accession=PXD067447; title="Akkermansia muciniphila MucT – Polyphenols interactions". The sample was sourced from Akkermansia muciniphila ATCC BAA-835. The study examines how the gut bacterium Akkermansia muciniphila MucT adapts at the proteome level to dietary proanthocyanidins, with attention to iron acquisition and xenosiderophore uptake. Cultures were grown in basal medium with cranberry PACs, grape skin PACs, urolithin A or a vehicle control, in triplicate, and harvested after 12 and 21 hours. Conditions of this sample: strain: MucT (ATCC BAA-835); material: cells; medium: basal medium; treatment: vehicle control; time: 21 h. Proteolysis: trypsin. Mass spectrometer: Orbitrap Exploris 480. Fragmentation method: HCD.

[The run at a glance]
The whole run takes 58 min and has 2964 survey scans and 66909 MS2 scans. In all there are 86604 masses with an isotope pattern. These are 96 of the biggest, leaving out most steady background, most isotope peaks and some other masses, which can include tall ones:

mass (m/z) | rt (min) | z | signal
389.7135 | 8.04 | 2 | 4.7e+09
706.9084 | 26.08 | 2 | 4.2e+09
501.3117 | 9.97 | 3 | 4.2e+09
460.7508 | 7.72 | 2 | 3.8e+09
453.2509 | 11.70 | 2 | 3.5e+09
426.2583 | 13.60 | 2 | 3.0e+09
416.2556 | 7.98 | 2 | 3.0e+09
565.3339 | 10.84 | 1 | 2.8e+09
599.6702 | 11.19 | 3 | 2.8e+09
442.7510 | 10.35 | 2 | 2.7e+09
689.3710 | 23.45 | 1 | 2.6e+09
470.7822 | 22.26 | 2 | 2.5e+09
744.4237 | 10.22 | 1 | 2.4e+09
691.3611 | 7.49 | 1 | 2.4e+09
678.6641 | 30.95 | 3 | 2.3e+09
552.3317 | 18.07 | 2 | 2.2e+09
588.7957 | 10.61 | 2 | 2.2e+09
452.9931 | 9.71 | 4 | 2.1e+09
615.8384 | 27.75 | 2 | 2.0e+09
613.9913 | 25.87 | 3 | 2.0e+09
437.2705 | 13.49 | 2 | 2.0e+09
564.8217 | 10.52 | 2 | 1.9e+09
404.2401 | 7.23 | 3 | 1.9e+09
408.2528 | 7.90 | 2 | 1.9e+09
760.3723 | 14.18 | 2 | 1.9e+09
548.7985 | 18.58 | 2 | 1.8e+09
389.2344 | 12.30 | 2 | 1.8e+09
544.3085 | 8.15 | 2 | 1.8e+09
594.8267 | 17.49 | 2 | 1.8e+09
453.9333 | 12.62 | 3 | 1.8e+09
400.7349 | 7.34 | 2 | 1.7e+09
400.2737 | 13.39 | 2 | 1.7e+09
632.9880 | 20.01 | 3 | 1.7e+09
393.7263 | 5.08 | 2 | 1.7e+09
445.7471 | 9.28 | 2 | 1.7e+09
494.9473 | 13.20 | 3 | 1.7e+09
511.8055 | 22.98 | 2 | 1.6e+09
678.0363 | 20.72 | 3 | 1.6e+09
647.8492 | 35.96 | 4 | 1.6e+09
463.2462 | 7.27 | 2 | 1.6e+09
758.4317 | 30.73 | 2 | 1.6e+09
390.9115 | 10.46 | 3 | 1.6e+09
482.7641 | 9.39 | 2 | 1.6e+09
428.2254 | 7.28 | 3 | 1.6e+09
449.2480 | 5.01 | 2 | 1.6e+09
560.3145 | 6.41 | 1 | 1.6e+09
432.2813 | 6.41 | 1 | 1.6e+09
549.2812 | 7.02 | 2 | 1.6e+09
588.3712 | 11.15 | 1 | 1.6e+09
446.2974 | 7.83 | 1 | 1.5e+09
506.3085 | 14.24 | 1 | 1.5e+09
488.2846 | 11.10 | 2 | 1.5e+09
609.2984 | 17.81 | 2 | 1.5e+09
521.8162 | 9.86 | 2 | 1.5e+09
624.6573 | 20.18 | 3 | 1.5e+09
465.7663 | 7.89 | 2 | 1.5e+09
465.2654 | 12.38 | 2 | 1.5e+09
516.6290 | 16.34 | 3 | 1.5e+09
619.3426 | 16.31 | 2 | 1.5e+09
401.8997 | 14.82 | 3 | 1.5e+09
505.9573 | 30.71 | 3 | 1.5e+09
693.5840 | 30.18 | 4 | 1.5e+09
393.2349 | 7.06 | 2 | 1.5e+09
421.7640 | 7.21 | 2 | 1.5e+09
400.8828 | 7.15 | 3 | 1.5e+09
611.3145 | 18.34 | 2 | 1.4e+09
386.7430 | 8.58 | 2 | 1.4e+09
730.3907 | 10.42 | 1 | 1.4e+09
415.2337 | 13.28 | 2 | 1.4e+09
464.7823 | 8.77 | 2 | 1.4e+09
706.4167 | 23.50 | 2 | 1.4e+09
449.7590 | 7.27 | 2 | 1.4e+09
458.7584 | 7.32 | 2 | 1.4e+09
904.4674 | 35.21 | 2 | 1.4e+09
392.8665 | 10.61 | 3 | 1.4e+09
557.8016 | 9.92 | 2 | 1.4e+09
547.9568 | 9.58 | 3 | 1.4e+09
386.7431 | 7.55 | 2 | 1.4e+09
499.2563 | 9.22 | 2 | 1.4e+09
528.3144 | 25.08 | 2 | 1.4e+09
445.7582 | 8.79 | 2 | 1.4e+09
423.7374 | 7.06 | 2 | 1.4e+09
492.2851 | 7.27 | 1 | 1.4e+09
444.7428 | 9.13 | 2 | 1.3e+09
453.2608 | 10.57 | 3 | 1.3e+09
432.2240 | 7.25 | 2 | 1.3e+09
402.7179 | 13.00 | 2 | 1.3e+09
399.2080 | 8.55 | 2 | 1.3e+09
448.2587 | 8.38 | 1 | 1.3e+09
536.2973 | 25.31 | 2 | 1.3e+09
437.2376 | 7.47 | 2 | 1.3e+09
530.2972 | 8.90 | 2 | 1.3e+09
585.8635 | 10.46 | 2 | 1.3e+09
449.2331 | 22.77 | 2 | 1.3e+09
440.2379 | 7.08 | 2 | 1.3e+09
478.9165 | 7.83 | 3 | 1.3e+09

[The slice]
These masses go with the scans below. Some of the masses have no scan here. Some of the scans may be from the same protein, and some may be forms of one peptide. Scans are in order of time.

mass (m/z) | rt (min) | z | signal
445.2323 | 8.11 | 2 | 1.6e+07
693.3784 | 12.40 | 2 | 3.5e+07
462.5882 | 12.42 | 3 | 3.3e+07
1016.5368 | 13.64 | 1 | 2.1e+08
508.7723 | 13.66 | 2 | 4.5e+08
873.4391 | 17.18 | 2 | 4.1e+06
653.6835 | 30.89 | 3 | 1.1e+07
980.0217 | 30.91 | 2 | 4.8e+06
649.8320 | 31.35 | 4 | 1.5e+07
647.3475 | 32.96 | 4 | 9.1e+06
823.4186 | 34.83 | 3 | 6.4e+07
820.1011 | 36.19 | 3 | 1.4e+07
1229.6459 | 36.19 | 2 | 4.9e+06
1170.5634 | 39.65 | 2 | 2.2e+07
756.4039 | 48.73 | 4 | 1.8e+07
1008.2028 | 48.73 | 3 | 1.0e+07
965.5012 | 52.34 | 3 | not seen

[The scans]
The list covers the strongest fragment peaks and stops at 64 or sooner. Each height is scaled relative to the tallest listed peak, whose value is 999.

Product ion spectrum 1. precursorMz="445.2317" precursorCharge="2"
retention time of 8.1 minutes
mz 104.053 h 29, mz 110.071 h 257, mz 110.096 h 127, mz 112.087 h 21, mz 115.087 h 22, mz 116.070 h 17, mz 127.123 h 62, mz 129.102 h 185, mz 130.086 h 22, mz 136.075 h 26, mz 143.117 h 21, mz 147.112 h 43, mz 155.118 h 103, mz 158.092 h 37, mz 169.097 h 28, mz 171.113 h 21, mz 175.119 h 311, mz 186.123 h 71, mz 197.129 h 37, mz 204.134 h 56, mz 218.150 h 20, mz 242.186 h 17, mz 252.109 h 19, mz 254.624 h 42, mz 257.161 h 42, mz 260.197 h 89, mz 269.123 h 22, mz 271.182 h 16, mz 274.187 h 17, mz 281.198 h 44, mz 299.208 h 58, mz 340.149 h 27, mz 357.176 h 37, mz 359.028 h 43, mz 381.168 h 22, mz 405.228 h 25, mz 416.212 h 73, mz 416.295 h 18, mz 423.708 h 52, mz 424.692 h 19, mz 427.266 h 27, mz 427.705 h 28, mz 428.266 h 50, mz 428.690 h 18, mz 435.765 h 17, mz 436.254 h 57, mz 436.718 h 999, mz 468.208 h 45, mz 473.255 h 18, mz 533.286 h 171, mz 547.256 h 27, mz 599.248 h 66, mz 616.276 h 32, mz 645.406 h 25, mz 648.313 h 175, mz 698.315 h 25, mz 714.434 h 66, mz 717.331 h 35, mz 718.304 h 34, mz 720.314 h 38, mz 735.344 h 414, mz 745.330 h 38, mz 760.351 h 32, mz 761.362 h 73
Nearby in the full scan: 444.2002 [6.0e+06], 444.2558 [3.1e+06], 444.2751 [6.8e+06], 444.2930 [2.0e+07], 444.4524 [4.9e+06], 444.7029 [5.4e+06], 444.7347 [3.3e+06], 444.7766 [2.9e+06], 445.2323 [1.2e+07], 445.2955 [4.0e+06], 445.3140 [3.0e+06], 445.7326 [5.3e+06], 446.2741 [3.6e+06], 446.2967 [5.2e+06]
Annotated peaks: 175.12 -> y1 +R, 274.19 -> y2 +V, 405.23 -> y3 +M, 533.29 -> y4 +Q, 648.31 -> y5 +D, 735.34 -> y6 +S, 155.12 -> b1 +[Delta:H(2)C(2)]-K, 357.18 -> b3 +SD, 616.28 -> b5 +QM, 158.09 -> y1-NH3, 257.16 -> y2-NH3, 717.33 -> y6-H2O, 340.15 -> b3-NH3, 468.21 -> b4-NH3, 599.25 -> b5-NH3, 698.32 -> b6-NH3, 127.12 -> a1, 436.72 -> p-NH3++, 104.05 -> imm. M, 112.09 -> imm. R-NH3
Sequence: [Delta:H(2)C(2)]-KSDQMVR (prob. 90%)
From: Large ribosomal subunit protein uL1 (rplA, B2UQY5)

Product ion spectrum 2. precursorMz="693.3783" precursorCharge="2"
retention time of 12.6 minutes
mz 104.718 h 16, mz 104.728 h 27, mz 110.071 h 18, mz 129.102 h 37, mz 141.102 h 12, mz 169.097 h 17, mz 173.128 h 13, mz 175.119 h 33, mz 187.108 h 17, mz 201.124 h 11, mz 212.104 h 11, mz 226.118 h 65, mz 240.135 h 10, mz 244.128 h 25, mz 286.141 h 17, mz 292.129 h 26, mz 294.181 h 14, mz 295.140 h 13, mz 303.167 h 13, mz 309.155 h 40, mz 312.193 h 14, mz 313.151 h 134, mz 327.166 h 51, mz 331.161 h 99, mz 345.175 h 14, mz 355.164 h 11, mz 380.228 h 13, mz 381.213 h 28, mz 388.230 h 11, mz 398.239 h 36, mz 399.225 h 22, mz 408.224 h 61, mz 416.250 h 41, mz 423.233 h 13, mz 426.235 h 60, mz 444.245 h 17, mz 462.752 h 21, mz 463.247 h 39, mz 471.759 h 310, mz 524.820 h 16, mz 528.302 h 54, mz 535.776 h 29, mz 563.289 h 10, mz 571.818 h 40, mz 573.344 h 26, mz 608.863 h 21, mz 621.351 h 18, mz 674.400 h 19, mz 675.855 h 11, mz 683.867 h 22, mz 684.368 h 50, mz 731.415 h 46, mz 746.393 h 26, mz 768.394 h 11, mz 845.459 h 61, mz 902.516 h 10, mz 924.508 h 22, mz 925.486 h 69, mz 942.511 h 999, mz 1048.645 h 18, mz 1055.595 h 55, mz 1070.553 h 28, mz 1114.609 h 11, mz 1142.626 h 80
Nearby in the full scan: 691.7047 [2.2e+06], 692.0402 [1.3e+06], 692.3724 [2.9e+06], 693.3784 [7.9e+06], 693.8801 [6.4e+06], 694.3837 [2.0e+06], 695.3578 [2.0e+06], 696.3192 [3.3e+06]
Annotated peaks: 175.12 -> y1 +R, 388.23 -> y3 +NV, 573.34 -> y5 +GK, 674.40 -> y6 +T, 731.42 -> y7 +G, 845.46 -> y8 +N, 423.23 -> y8++, 942.51 -> y9 +P, 471.76 -> y9++, 1055.60 -> y10 +L, 528.30 -> y10++, 1142.63 -> y11 +S, 571.82 -> y11++, 621.35 -> y12++ +V, 244.13 -> b3 +GSV, 331.16 -> b4 +S, 444.25 -> b5 +L, 924.51 -> y9-H2O, 925.49 -> y9-NH3, 462.75 -> y9-H2O++, 463.25 -> y9-NH3++, 226.12 -> b3-H2O, 313.15 -> b4-H2O, 426.24 -> b5-H2O, 303.17 -> a4, 416.25 -> a5, 684.37 -> p-H2O++, 169.10 -> internal SV-H2O, 173.13 -> internal SL-CO, 187.11 -> internal SV, 201.12 -> internal SL, 212.10 -> internal PN
Sequence: GSVSLPNGTGKNVR (prob. 99%)
From: Large ribosomal subunit protein uL1 (rplA, B2UQY5)

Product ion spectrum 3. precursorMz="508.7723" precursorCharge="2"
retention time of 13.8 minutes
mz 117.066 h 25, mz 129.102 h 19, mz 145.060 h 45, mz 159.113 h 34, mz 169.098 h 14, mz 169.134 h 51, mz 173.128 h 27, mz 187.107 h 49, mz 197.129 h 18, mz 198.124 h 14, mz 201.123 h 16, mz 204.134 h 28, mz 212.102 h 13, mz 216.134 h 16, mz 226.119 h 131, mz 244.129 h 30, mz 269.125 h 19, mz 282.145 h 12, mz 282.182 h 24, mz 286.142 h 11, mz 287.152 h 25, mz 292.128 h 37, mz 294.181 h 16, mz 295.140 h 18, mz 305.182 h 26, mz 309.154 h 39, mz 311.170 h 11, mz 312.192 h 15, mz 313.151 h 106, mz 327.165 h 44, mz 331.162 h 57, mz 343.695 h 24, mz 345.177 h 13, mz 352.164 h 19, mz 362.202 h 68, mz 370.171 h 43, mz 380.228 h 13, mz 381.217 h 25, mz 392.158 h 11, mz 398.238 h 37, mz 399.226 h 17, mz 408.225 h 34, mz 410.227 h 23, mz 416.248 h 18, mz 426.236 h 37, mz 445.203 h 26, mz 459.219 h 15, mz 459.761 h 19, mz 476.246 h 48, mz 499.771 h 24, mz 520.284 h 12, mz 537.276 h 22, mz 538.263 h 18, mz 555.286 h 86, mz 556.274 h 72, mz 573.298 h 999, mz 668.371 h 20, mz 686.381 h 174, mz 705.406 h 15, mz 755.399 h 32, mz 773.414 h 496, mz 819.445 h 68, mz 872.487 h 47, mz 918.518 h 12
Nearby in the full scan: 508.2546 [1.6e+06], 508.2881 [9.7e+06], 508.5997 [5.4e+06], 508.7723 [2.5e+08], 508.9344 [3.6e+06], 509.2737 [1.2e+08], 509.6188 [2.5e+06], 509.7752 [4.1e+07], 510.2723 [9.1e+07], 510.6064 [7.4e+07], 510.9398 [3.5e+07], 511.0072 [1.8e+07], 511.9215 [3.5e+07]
Against scan 2, this peptide measures about 369.21 Da lighter. Shared peaks include scan 2's b3 and b4. Moved by the same mass: scan 2's y5 to 204.13 (y2 here), y6 to 305.18 (y3 here), y7 to 362.20 (y4 here), y8 to 476.25 (y5 here), y9 to 573.30 (y6 here).
Annotated peaks: 204.13 -> y2 +GK, 305.18 -> y3 +T, 362.20 -> y4 +G, 476.25 -> y5 +N, 573.30 -> y6 +P, 287.15 -> y6++, 686.38 -> y7 +L, 343.70 -> y7++, 773.41 -> y8 +S, 872.49 -> y9 +V, 145.06 -> b2 +GS, 244.13 -> b3 +V, 331.16 -> b4 +S, 129.10 -> y1-H2O, 187.11 -> y2-NH3, 345.18 -> y4-NH3, 459.22 -> y5-NH3, 555.29 -> y6-H2O, 556.27 -> y6-NH3, 668.37 -> y7-H2O, 755.40 -> y8-H2O, 226.12 -> b3-H2O, 313.15 -> b4-H2O, 426.24 -> b5-H2O, 117.07 -> a2, 216.13 -> a3, 499.77 -> p-H2O++, 173.13 -> internal SL-CO, 201.12 -> internal SL, 212.10 -> internal PN, 269.13 -> internal PNG, 370.17 -> internal PNGT
Sequence: GSVSLPNGTGK (prob. 99%)
From: Large ribosomal subunit protein uL1 (rplA, B2UQY5)

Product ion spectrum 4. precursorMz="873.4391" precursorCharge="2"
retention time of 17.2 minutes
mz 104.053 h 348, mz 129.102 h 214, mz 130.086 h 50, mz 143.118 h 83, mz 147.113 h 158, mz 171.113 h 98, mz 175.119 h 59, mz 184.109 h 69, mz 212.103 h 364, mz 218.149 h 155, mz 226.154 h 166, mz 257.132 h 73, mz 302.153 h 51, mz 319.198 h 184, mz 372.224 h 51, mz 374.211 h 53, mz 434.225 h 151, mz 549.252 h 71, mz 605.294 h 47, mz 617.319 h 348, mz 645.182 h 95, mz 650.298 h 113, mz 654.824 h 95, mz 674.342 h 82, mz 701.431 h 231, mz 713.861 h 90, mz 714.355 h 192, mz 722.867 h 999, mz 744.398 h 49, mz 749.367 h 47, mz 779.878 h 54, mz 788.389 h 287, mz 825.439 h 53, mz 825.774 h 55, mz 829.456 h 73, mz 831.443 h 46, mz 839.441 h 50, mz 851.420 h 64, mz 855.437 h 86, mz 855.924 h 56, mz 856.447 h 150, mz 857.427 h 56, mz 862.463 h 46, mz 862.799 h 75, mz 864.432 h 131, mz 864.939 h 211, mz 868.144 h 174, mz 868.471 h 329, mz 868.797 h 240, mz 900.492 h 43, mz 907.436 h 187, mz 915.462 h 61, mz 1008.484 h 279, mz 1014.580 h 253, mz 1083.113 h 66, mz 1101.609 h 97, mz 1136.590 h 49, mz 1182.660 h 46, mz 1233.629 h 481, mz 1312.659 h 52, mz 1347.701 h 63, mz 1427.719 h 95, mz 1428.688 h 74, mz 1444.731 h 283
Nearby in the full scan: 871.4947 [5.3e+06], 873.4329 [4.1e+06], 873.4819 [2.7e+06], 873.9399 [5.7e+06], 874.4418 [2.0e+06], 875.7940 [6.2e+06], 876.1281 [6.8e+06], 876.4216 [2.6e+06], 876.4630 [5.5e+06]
Annotated peaks: 147.11 -> y1 +K, 218.15 -> y2 +A, 319.20 -> y3 +T, 434.23 -> y4 +D, 549.25 -> y5 +D, 650.30 -> y6 +T, 749.37 -> y7 +V, 907.44 -> y9 +GT, 1008.48 -> y10 +T, 1136.59 -> y11 +K, 1233.63 -> y12 +P, 617.32 -> y12++, 674.34 -> y13++ +N, 1444.73 -> y14 +P, 722.87 -> y14++, 788.39 -> y15++ +M, 171.11 -> b2 +GL, 302.15 -> b3 +M, 839.44 -> b8, 1312.66 -> b13, 129.10 -> y1-H2O, 130.09 -> y1-NH3, 713.86 -> y14-H2O++, 779.88 -> y15-NH3++, 143.12 -> a2, 864.43 -> p-H2O++, 184.11 -> internal PN-CO, 212.10 -> internal PN, 226.15 -> internal PK, 104.05 -> imm. M, 864.94 -> p-H2O++ isotope
Sequence: GLMPNPKTGTVTDDTAK (prob. 99%)
From: Large ribosomal subunit protein uL1 (rplA, B2UQY5)

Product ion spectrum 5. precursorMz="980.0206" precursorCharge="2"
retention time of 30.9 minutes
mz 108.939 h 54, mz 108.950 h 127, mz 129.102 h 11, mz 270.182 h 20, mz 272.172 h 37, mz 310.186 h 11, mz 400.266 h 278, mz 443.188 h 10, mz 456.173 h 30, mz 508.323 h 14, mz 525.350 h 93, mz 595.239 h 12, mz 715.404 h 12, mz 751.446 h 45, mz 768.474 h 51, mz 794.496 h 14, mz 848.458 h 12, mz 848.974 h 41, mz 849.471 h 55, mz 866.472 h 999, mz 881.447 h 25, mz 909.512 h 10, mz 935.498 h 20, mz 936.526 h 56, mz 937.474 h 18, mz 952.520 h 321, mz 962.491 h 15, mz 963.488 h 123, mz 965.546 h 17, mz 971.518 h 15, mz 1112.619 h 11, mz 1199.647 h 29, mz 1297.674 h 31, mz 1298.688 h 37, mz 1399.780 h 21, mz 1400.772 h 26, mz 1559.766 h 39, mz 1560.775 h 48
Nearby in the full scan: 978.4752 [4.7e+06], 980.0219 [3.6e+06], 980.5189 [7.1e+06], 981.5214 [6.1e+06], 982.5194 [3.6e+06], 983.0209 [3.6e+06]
Annotated peaks: 400.27 -> y3 +PRK, 715.40 -> y6 +TVD, 965.55 -> y8 +HL, 1112.62 -> y9 +F, 1199.65 -> y10 +S, 1399.78 -> y12 +TV, 848.97 -> y15++ +PTV, 1559.77 -> b14, 129.10 -> y1-H2O, 443.19 -> b4-H2O, 971.52 -> p-NH3++, 849.47 -> y15++ isotope, 1400.77 -> y12 isotope, 1560.78 -> b14 isotope
Sequence: FDPTVTVSFHLTVDPRK (prob. 90%)
From: Large ribosomal subunit protein uL1 (rplA, B2UQY5)

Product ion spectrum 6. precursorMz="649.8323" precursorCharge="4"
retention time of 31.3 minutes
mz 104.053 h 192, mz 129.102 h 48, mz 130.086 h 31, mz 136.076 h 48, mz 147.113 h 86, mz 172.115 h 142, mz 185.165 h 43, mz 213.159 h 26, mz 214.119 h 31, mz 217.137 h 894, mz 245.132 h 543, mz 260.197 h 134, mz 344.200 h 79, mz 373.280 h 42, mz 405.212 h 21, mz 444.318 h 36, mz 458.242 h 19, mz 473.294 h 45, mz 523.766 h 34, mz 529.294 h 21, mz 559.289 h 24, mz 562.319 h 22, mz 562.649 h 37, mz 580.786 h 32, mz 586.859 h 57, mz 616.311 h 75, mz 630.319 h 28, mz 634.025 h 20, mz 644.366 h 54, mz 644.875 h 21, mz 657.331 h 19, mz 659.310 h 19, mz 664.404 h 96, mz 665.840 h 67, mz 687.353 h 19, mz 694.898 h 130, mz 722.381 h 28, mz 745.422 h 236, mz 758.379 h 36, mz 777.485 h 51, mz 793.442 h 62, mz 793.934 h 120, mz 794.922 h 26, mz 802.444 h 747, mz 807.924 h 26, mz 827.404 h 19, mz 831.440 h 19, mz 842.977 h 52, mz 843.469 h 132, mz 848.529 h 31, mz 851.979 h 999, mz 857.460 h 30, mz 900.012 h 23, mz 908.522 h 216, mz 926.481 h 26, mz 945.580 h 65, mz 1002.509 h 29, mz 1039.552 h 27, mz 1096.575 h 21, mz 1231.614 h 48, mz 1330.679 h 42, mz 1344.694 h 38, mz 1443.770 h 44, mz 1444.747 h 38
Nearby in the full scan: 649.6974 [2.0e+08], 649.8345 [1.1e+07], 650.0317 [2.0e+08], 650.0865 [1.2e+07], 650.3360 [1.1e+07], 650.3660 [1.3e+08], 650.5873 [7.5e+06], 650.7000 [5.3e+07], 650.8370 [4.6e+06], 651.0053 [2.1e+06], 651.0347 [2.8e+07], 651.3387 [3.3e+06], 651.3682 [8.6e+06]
Annotated peaks: 147.11 -> y1 +K, 523.77 -> y9++, 831.44 -> b8, 129.10 -> y1-H2O, 130.09 -> y1-NH3, 104.05 -> imm. M
Sequence: KVQGGFVDFDTAIATPDAMTEVRK (prob. 50%) or something else (prob. 50%)
From: Large ribosomal subunit protein uL1 (rplA, B2UQY5), if the peptide is right
Further peaks fit a co-eluting peptide: MLVNTTDRAPALGYAILK/3 at m/z 649.70, with 245.13 -> b2, 260.20 -> y2, 344.20 -> b3, 373.28 -> y3, 444.32 -> y4, 458.24 -> b4, 559.29 -> b5, 664.40 -> y6, 777.49 -> y7, 848.53 -> y8, 945.58 -> y9, 1002.51 -> b9

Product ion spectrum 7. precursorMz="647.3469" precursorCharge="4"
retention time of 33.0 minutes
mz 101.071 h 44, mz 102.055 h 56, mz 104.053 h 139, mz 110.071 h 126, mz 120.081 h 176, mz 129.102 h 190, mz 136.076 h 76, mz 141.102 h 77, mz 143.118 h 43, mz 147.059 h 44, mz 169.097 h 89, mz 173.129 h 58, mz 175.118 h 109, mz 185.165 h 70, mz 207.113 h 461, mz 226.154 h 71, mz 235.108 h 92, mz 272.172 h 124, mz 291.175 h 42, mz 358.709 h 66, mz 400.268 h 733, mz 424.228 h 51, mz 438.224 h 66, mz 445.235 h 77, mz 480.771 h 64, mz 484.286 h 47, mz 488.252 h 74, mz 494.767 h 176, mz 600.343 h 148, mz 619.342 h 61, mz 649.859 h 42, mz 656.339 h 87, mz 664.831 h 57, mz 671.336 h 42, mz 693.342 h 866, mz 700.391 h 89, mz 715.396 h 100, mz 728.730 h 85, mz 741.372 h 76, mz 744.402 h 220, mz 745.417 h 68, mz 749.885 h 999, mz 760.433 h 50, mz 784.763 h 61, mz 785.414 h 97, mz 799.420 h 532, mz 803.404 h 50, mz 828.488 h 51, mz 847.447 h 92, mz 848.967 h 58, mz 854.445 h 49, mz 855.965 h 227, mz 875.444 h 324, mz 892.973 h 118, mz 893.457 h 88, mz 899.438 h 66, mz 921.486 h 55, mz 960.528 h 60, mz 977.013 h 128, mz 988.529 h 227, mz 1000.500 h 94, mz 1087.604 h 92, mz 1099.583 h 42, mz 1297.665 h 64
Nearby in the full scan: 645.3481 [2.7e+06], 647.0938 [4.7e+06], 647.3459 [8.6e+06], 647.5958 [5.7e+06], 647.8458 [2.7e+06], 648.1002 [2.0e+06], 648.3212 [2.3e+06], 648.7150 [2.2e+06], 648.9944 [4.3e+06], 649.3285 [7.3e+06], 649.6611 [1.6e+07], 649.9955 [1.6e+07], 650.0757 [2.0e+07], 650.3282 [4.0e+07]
Against scan 5, this peptide measures about 627.33 Da heavier. The peaks in common include scan 5's y3, y6 and y15++.
Annotated peaks: 400.27 -> y3 +PRK, 715.40 -> y6 +TVD, 828.49 -> y7 +L, 649.86 -> y11++, 700.39 -> y12++ +T, 848.97 -> y15++ +PTV, 728.73 -> y19+++, 784.76 -> y21+++ +PA, 235.11 -> b2 +SF, 129.10 -> y1-H2O, 207.11 -> a2, 488.25 -> internal PKFD, 656.34 -> internal PAPKFD, 110.07 -> imm. H, 120.08 -> imm. F
Sequence: SFPAPKFDPTVTVSFHLTVDPRK (prob. 90%)
From: Large ribosomal subunit protein uL1 (rplA, B2UQY5)

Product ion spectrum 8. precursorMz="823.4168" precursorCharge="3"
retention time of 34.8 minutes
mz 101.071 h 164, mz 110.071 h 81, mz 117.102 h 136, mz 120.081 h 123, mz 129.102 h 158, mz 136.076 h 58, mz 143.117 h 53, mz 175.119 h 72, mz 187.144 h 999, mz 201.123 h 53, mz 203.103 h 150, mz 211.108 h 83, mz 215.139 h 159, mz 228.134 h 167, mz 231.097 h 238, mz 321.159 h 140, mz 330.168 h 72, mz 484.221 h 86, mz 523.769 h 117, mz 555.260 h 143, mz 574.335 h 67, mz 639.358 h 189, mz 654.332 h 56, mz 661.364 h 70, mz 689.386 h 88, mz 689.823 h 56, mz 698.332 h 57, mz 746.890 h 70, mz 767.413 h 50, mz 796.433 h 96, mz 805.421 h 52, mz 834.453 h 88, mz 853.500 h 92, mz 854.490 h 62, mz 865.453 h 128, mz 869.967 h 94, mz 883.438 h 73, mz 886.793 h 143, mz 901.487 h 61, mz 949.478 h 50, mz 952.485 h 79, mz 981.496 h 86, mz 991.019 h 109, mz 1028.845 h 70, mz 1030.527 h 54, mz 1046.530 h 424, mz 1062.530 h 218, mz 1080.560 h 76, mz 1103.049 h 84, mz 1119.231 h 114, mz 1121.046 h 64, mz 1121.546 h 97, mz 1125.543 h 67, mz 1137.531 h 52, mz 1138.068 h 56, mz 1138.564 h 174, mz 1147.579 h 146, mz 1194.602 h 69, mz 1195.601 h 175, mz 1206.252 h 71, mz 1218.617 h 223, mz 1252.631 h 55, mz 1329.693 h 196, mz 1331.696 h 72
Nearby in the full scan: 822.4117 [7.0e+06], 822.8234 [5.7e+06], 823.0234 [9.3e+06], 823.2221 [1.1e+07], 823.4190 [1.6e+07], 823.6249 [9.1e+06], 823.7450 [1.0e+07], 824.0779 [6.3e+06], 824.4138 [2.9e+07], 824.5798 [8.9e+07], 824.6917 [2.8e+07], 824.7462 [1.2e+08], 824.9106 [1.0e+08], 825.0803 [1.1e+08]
Annotated peaks: 834.45 -> y7, 949.48 -> y8 +D, 1046.53 -> y9 +P, 523.77 -> y9++, 1147.58 -> y10 +T, 1218.62 -> y11 +A, 1331.70 -> y12 +I, 883.44 -> y16++, 1121.05 -> y21++, 228.13 -> b2 +VQ, 1137.53 -> b11, 129.10 -> y1-H2O, 211.11 -> b2-NH3, 330.17 -> internal TEV, 101.07 -> imm. Q, 120.08 -> imm. F, 1121.55 -> y21++ isotope
Sequence: VQGGFVDFDTAIATPDAMTEVRK (prob. 90%)
From: Large ribosomal subunit protein uL1 (rplA, B2UQY5)

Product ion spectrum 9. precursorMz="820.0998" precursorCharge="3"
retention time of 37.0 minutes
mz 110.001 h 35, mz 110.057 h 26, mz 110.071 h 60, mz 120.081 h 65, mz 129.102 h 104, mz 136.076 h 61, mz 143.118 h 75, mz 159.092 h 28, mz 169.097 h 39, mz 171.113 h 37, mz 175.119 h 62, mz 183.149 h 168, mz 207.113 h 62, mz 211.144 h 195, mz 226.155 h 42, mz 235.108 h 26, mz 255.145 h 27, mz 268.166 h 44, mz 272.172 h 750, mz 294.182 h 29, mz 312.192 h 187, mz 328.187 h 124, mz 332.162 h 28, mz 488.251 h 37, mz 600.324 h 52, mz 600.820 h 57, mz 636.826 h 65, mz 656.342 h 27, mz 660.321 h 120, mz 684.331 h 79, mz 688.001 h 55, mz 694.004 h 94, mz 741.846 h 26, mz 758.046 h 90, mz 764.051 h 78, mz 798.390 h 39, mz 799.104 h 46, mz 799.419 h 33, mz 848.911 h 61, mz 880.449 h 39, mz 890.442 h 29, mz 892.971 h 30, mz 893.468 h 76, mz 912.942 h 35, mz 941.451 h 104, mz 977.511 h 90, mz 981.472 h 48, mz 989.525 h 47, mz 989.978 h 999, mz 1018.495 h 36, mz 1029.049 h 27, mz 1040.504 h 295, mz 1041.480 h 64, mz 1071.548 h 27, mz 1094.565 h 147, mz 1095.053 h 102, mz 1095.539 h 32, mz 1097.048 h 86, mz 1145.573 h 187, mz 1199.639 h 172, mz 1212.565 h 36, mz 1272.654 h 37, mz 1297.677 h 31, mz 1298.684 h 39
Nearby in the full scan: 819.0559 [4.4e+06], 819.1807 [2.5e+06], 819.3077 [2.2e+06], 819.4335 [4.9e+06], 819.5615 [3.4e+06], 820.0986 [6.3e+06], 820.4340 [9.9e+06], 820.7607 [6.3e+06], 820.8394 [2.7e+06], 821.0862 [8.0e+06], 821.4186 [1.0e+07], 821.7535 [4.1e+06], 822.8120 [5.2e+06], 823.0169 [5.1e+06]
Annotated peaks: 175.12 -> y1 +R, 272.17 -> y2 +P, 235.11 -> b2 +SF, 332.16 -> b3 +P, 890.44 -> b8, 255.15 -> y2-NH3, 207.11 -> a2, 110.07 -> imm. H, 120.08 -> imm. F
Sequence: SFPAPKFDPTVTVSFHLTVDPR (prob. 90%)
From: Large ribosomal subunit protein uL1 (rplA, B2UQY5)

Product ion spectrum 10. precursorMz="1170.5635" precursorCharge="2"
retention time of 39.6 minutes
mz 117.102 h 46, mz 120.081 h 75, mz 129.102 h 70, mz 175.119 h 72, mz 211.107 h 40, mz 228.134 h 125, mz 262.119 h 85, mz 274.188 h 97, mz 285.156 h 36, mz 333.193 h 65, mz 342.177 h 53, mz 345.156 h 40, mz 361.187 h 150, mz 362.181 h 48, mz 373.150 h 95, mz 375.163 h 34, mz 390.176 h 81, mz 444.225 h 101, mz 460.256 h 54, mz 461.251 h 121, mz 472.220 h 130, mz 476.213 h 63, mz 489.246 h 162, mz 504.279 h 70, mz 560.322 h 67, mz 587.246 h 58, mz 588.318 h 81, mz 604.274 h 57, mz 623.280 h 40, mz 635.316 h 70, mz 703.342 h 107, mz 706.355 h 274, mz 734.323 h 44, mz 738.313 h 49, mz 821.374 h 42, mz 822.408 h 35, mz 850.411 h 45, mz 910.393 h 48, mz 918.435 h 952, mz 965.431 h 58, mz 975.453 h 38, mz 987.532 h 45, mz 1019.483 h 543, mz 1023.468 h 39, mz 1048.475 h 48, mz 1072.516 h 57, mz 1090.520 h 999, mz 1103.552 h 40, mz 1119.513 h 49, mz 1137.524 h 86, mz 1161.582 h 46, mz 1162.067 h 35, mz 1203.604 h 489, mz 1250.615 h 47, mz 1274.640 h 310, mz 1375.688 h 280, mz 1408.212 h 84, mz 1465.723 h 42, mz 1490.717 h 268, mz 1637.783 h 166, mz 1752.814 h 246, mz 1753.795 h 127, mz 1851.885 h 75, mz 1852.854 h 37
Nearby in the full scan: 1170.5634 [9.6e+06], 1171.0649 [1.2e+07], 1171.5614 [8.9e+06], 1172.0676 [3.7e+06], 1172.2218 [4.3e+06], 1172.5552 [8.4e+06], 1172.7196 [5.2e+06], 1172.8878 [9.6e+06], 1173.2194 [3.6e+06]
Relative to scan 8, this peptide measures about 128.12 Da lighter. The peaks in common include that scan's b2 and b11. Shifted by that mass: that scan's y9 to 918.44 (y8 here), y10 to 1019.48 (y9 here), y11 to 1090.52 (y10 here), y12 to 1203.60 (y11 here).
Annotated peaks: 175.12 -> y1 +R, 274.19 -> y2 +V, 504.28 -> y4 +TE, 635.32 -> y5 +M, 706.36 -> y6 +A, 918.44 -> y8 +PD, 1019.48 -> y9 +T, 1090.52 -> y10 +A, 1203.60 -> y11 +I, 1274.64 -> y12 +A, 1375.69 -> y13 +T, 1490.72 -> y14 +D, 1637.78 -> y15 +F, 1752.81 -> y16 +D, 1851.89 -> y17 +V, 228.13 -> b2 +VQ, 285.16 -> b3 +G, 342.18 -> b4 +G, 489.25 -> b5 +F, 588.32 -> b6 +V, 703.34 -> b7 +D, 850.41 -> b8 +F, 965.43 -> b9 +D, 1137.52 -> b11 +TA, 1250.62 -> b12 +I, 1072.52 -> y10-H2O, 211.11 -> b2-NH3, 472.22 -> b5-NH3, 1048.48 -> b10-H2O, 1119.51 -> b11-H2O, 461.25 -> a5, 560.32 -> a6, 262.12 -> internal GGF, 361.19 -> internal GGFV, 390.18 -> internal QGGF, 120.08 -> imm. F
Sequence: VQGGFVDFDTAIATPDAMTEVR (prob. 99%)
From: Large ribosomal subunit protein uL1 (rplA, B2UQY5)

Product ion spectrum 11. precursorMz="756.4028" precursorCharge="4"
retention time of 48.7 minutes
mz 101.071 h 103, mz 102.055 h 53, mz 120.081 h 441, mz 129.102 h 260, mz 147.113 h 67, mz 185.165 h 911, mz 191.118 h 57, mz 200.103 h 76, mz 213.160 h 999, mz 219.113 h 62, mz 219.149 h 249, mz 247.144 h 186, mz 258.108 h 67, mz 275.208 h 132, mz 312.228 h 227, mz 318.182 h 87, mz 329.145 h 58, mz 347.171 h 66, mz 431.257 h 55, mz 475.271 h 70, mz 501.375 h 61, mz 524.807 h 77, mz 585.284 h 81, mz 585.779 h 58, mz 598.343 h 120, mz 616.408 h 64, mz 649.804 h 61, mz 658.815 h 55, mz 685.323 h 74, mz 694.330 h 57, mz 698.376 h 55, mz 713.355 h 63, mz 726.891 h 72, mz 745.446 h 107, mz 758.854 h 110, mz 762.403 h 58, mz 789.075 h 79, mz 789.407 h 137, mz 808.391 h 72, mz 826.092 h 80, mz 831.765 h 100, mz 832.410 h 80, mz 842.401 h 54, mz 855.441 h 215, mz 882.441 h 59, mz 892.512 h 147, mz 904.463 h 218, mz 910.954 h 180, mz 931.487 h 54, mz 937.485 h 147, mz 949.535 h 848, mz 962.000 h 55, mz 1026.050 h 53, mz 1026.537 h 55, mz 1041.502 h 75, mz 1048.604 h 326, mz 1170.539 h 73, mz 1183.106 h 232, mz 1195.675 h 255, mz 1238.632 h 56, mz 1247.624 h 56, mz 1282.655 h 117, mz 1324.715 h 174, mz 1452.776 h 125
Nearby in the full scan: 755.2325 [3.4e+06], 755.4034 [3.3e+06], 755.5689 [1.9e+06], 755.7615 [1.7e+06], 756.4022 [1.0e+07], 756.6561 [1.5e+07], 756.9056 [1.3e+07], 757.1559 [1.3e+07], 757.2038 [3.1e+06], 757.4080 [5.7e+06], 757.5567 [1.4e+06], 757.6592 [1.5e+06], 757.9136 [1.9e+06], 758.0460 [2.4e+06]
Annotated peaks: 147.11 -> y1 +K, 275.21 -> y2 +K, 501.38 -> y4 +LI, 616.41 -> y5 +D, 745.45 -> y6 +E, 892.51 -> y7 +F, 949.54 -> y8 +G, 475.27 -> y8++, 1048.60 -> y9 +V, 524.81 -> y9++, 1195.68 -> y10 +F, 598.34 -> y10++, 1324.72 -> y11 +E, 698.38 -> y12++ +A, 1452.78 -> y13 +G, 726.89 -> y13++, 762.40 -> y14++ +A, 962.00 -> y18++, 1026.05 -> y19++ +K, 1183.11 -> y23++, 789.08 -> y23+++, 831.77 -> y24+++ +Q, 1282.66 -> y25++ +A, 855.44 -> y25+++, 904.46 -> y26+++ +F, 937.49 -> y27+++ +V, 213.16 -> b2 +VL, 312.23 -> b3 +V, 129.10 -> y1-H2O, 882.44 -> y16-NH3++, 1238.63 -> y24-NH3++, 185.17 -> a2, 191.12 -> internal FA-CO, 200.10 -> internal AQ, 219.11 -> internal FA, 219.15 -> internal VF-CO, 247.14 -> internal VF, 258.11 -> internal QE, 318.18 -> internal VFA, 329.15 -> internal AQE, 347.17 -> internal FAQ, 101.07 -> imm. Q, 102.06 -> imm. E, 120.08 -> imm. F, 789.41 -> y23+++ isotope
Sequence: VLVFAQGDAAKAAQEAGAEFVGFEDLIKK (prob. 99%)
From: Large ribosomal subunit protein uL1 (rplA, B2UQY5)

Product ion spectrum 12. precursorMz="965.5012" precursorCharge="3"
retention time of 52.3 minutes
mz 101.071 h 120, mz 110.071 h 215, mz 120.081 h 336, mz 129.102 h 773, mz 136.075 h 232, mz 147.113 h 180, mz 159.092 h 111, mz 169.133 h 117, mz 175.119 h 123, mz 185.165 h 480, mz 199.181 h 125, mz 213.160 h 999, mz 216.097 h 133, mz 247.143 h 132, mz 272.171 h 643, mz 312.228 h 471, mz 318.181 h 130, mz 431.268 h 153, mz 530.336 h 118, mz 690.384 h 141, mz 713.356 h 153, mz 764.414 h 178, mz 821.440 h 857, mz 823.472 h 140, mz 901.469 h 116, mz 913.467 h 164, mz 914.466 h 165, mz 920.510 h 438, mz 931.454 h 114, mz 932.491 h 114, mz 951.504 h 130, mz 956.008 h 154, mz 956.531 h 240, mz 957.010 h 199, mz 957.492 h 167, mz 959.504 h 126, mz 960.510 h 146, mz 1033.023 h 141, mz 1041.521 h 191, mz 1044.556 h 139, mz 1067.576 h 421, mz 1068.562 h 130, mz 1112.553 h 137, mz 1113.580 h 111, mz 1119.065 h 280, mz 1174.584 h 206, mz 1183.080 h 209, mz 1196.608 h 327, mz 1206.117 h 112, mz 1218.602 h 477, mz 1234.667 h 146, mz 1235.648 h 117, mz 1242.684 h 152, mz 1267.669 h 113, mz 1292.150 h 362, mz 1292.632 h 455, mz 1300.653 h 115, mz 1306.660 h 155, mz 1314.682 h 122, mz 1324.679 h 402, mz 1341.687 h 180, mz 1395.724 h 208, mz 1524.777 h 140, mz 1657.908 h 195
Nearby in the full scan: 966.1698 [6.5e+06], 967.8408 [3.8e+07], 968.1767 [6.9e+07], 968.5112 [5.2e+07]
Relative to scan 11, the neutral mass is about 128.10 Da lighter. The peaks in common include that scan's b2, b3 and y1. Moved by the same mass: that scan's y7 to 764.41 (y6 here), y8 to 821.44 (y7 here), y9 to 920.51 (y8 here), y10 to 1067.58 (y9 here), y11 to 1196.61 (y10 here).
Annotated peaks: 147.11 -> y1 +K, 764.41 -> y6, 821.44 -> y7 +G, 920.51 -> y8 +V, 1067.58 -> y9 +F, 1196.61 -> y10 +E, 1267.67 -> y11 +A, 1324.68 -> y12 +G, 1395.72 -> y13 +A, 1524.78 -> y14 +E, 1033.02 -> y20++, 1119.07 -> y22++ +GD, 1183.08 -> y23++ +Q, 1218.60 -> y24++ +A, 1292.15 -> y25++ +F, 1341.69 -> y26++ +V, 213.16 -> b2 +VL, 312.23 -> b3 +V, 530.34 -> b5 +FA, 901.47 -> b9, 1242.68 -> b13, 914.47 -> b19++, 129.10 -> y1-H2O, 1306.66 -> y12-H2O, 1174.58 -> y23-NH3++, 185.17 -> a2, 959.50 -> p-H2O+++, 247.14 -> internal VF, 318.18 -> internal VFA, 431.27 -> internal LVFA, 101.07 -> imm. Q, 120.08 -> imm. F
Sequence: VLVFAQGDAAKAAQEAGAEFVGFEDLIK (prob. 99%)
From: Large ribosomal subunit protein uL1 (rplA, B2UQY5)

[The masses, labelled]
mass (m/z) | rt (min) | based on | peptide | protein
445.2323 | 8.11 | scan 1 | [Delta:H(2)C(2)]-KSDQMVR | rplA
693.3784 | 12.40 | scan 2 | GSVSLPNGTGKNVR | rplA
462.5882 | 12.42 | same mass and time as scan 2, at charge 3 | GSVSLPNGTGKNVR | rplA
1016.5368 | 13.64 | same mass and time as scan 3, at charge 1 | GSVSLPNGTGK | rplA
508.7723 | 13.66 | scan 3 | GSVSLPNGTGK | rplA
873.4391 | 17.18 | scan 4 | GLMPNPKTGTVTDDTAK | rplA
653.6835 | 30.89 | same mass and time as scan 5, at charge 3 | FDPTVTVSFHLTVDPRK | rplA
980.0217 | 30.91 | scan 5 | FDPTVTVSFHLTVDPRK | rplA
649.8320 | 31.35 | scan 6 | KVQGGFVDFDTAIATPDAMTEVRK (only a guess) | rplA, if the peptide is right
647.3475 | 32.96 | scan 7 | SFPAPKFDPTVTVSFHLTVDPRK | rplA
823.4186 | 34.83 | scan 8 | VQGGFVDFDTAIATPDAMTEVRK | rplA
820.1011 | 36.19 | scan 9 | SFPAPKFDPTVTVSFHLTVDPR | rplA
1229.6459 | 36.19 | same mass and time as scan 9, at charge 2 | SFPAPKFDPTVTVSFHLTVDPR | rplA
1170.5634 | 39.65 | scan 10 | VQGGFVDFDTAIATPDAMTEVR | rplA
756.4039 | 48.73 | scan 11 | VLVFAQGDAAKAAQEAGAEFVGFEDLIKK | rplA
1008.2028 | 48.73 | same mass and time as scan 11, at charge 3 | VLVFAQGDAAKAAQEAGAEFVGFEDLIKK | rplA
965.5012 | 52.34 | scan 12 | VLVFAQGDAAKAAQEAGAEFVGFEDLIK | rplA

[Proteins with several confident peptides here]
- Scans 1, 2, 3, 4, 5, 7, 8, 9, 10, 11 and 12: 11 peptides of Large ribosomal subunit protein uL1 (rplA, B2UQY5). These scans cover residues 33-127 and 136-152 of its 233 residues. Scan 6 may belong here too.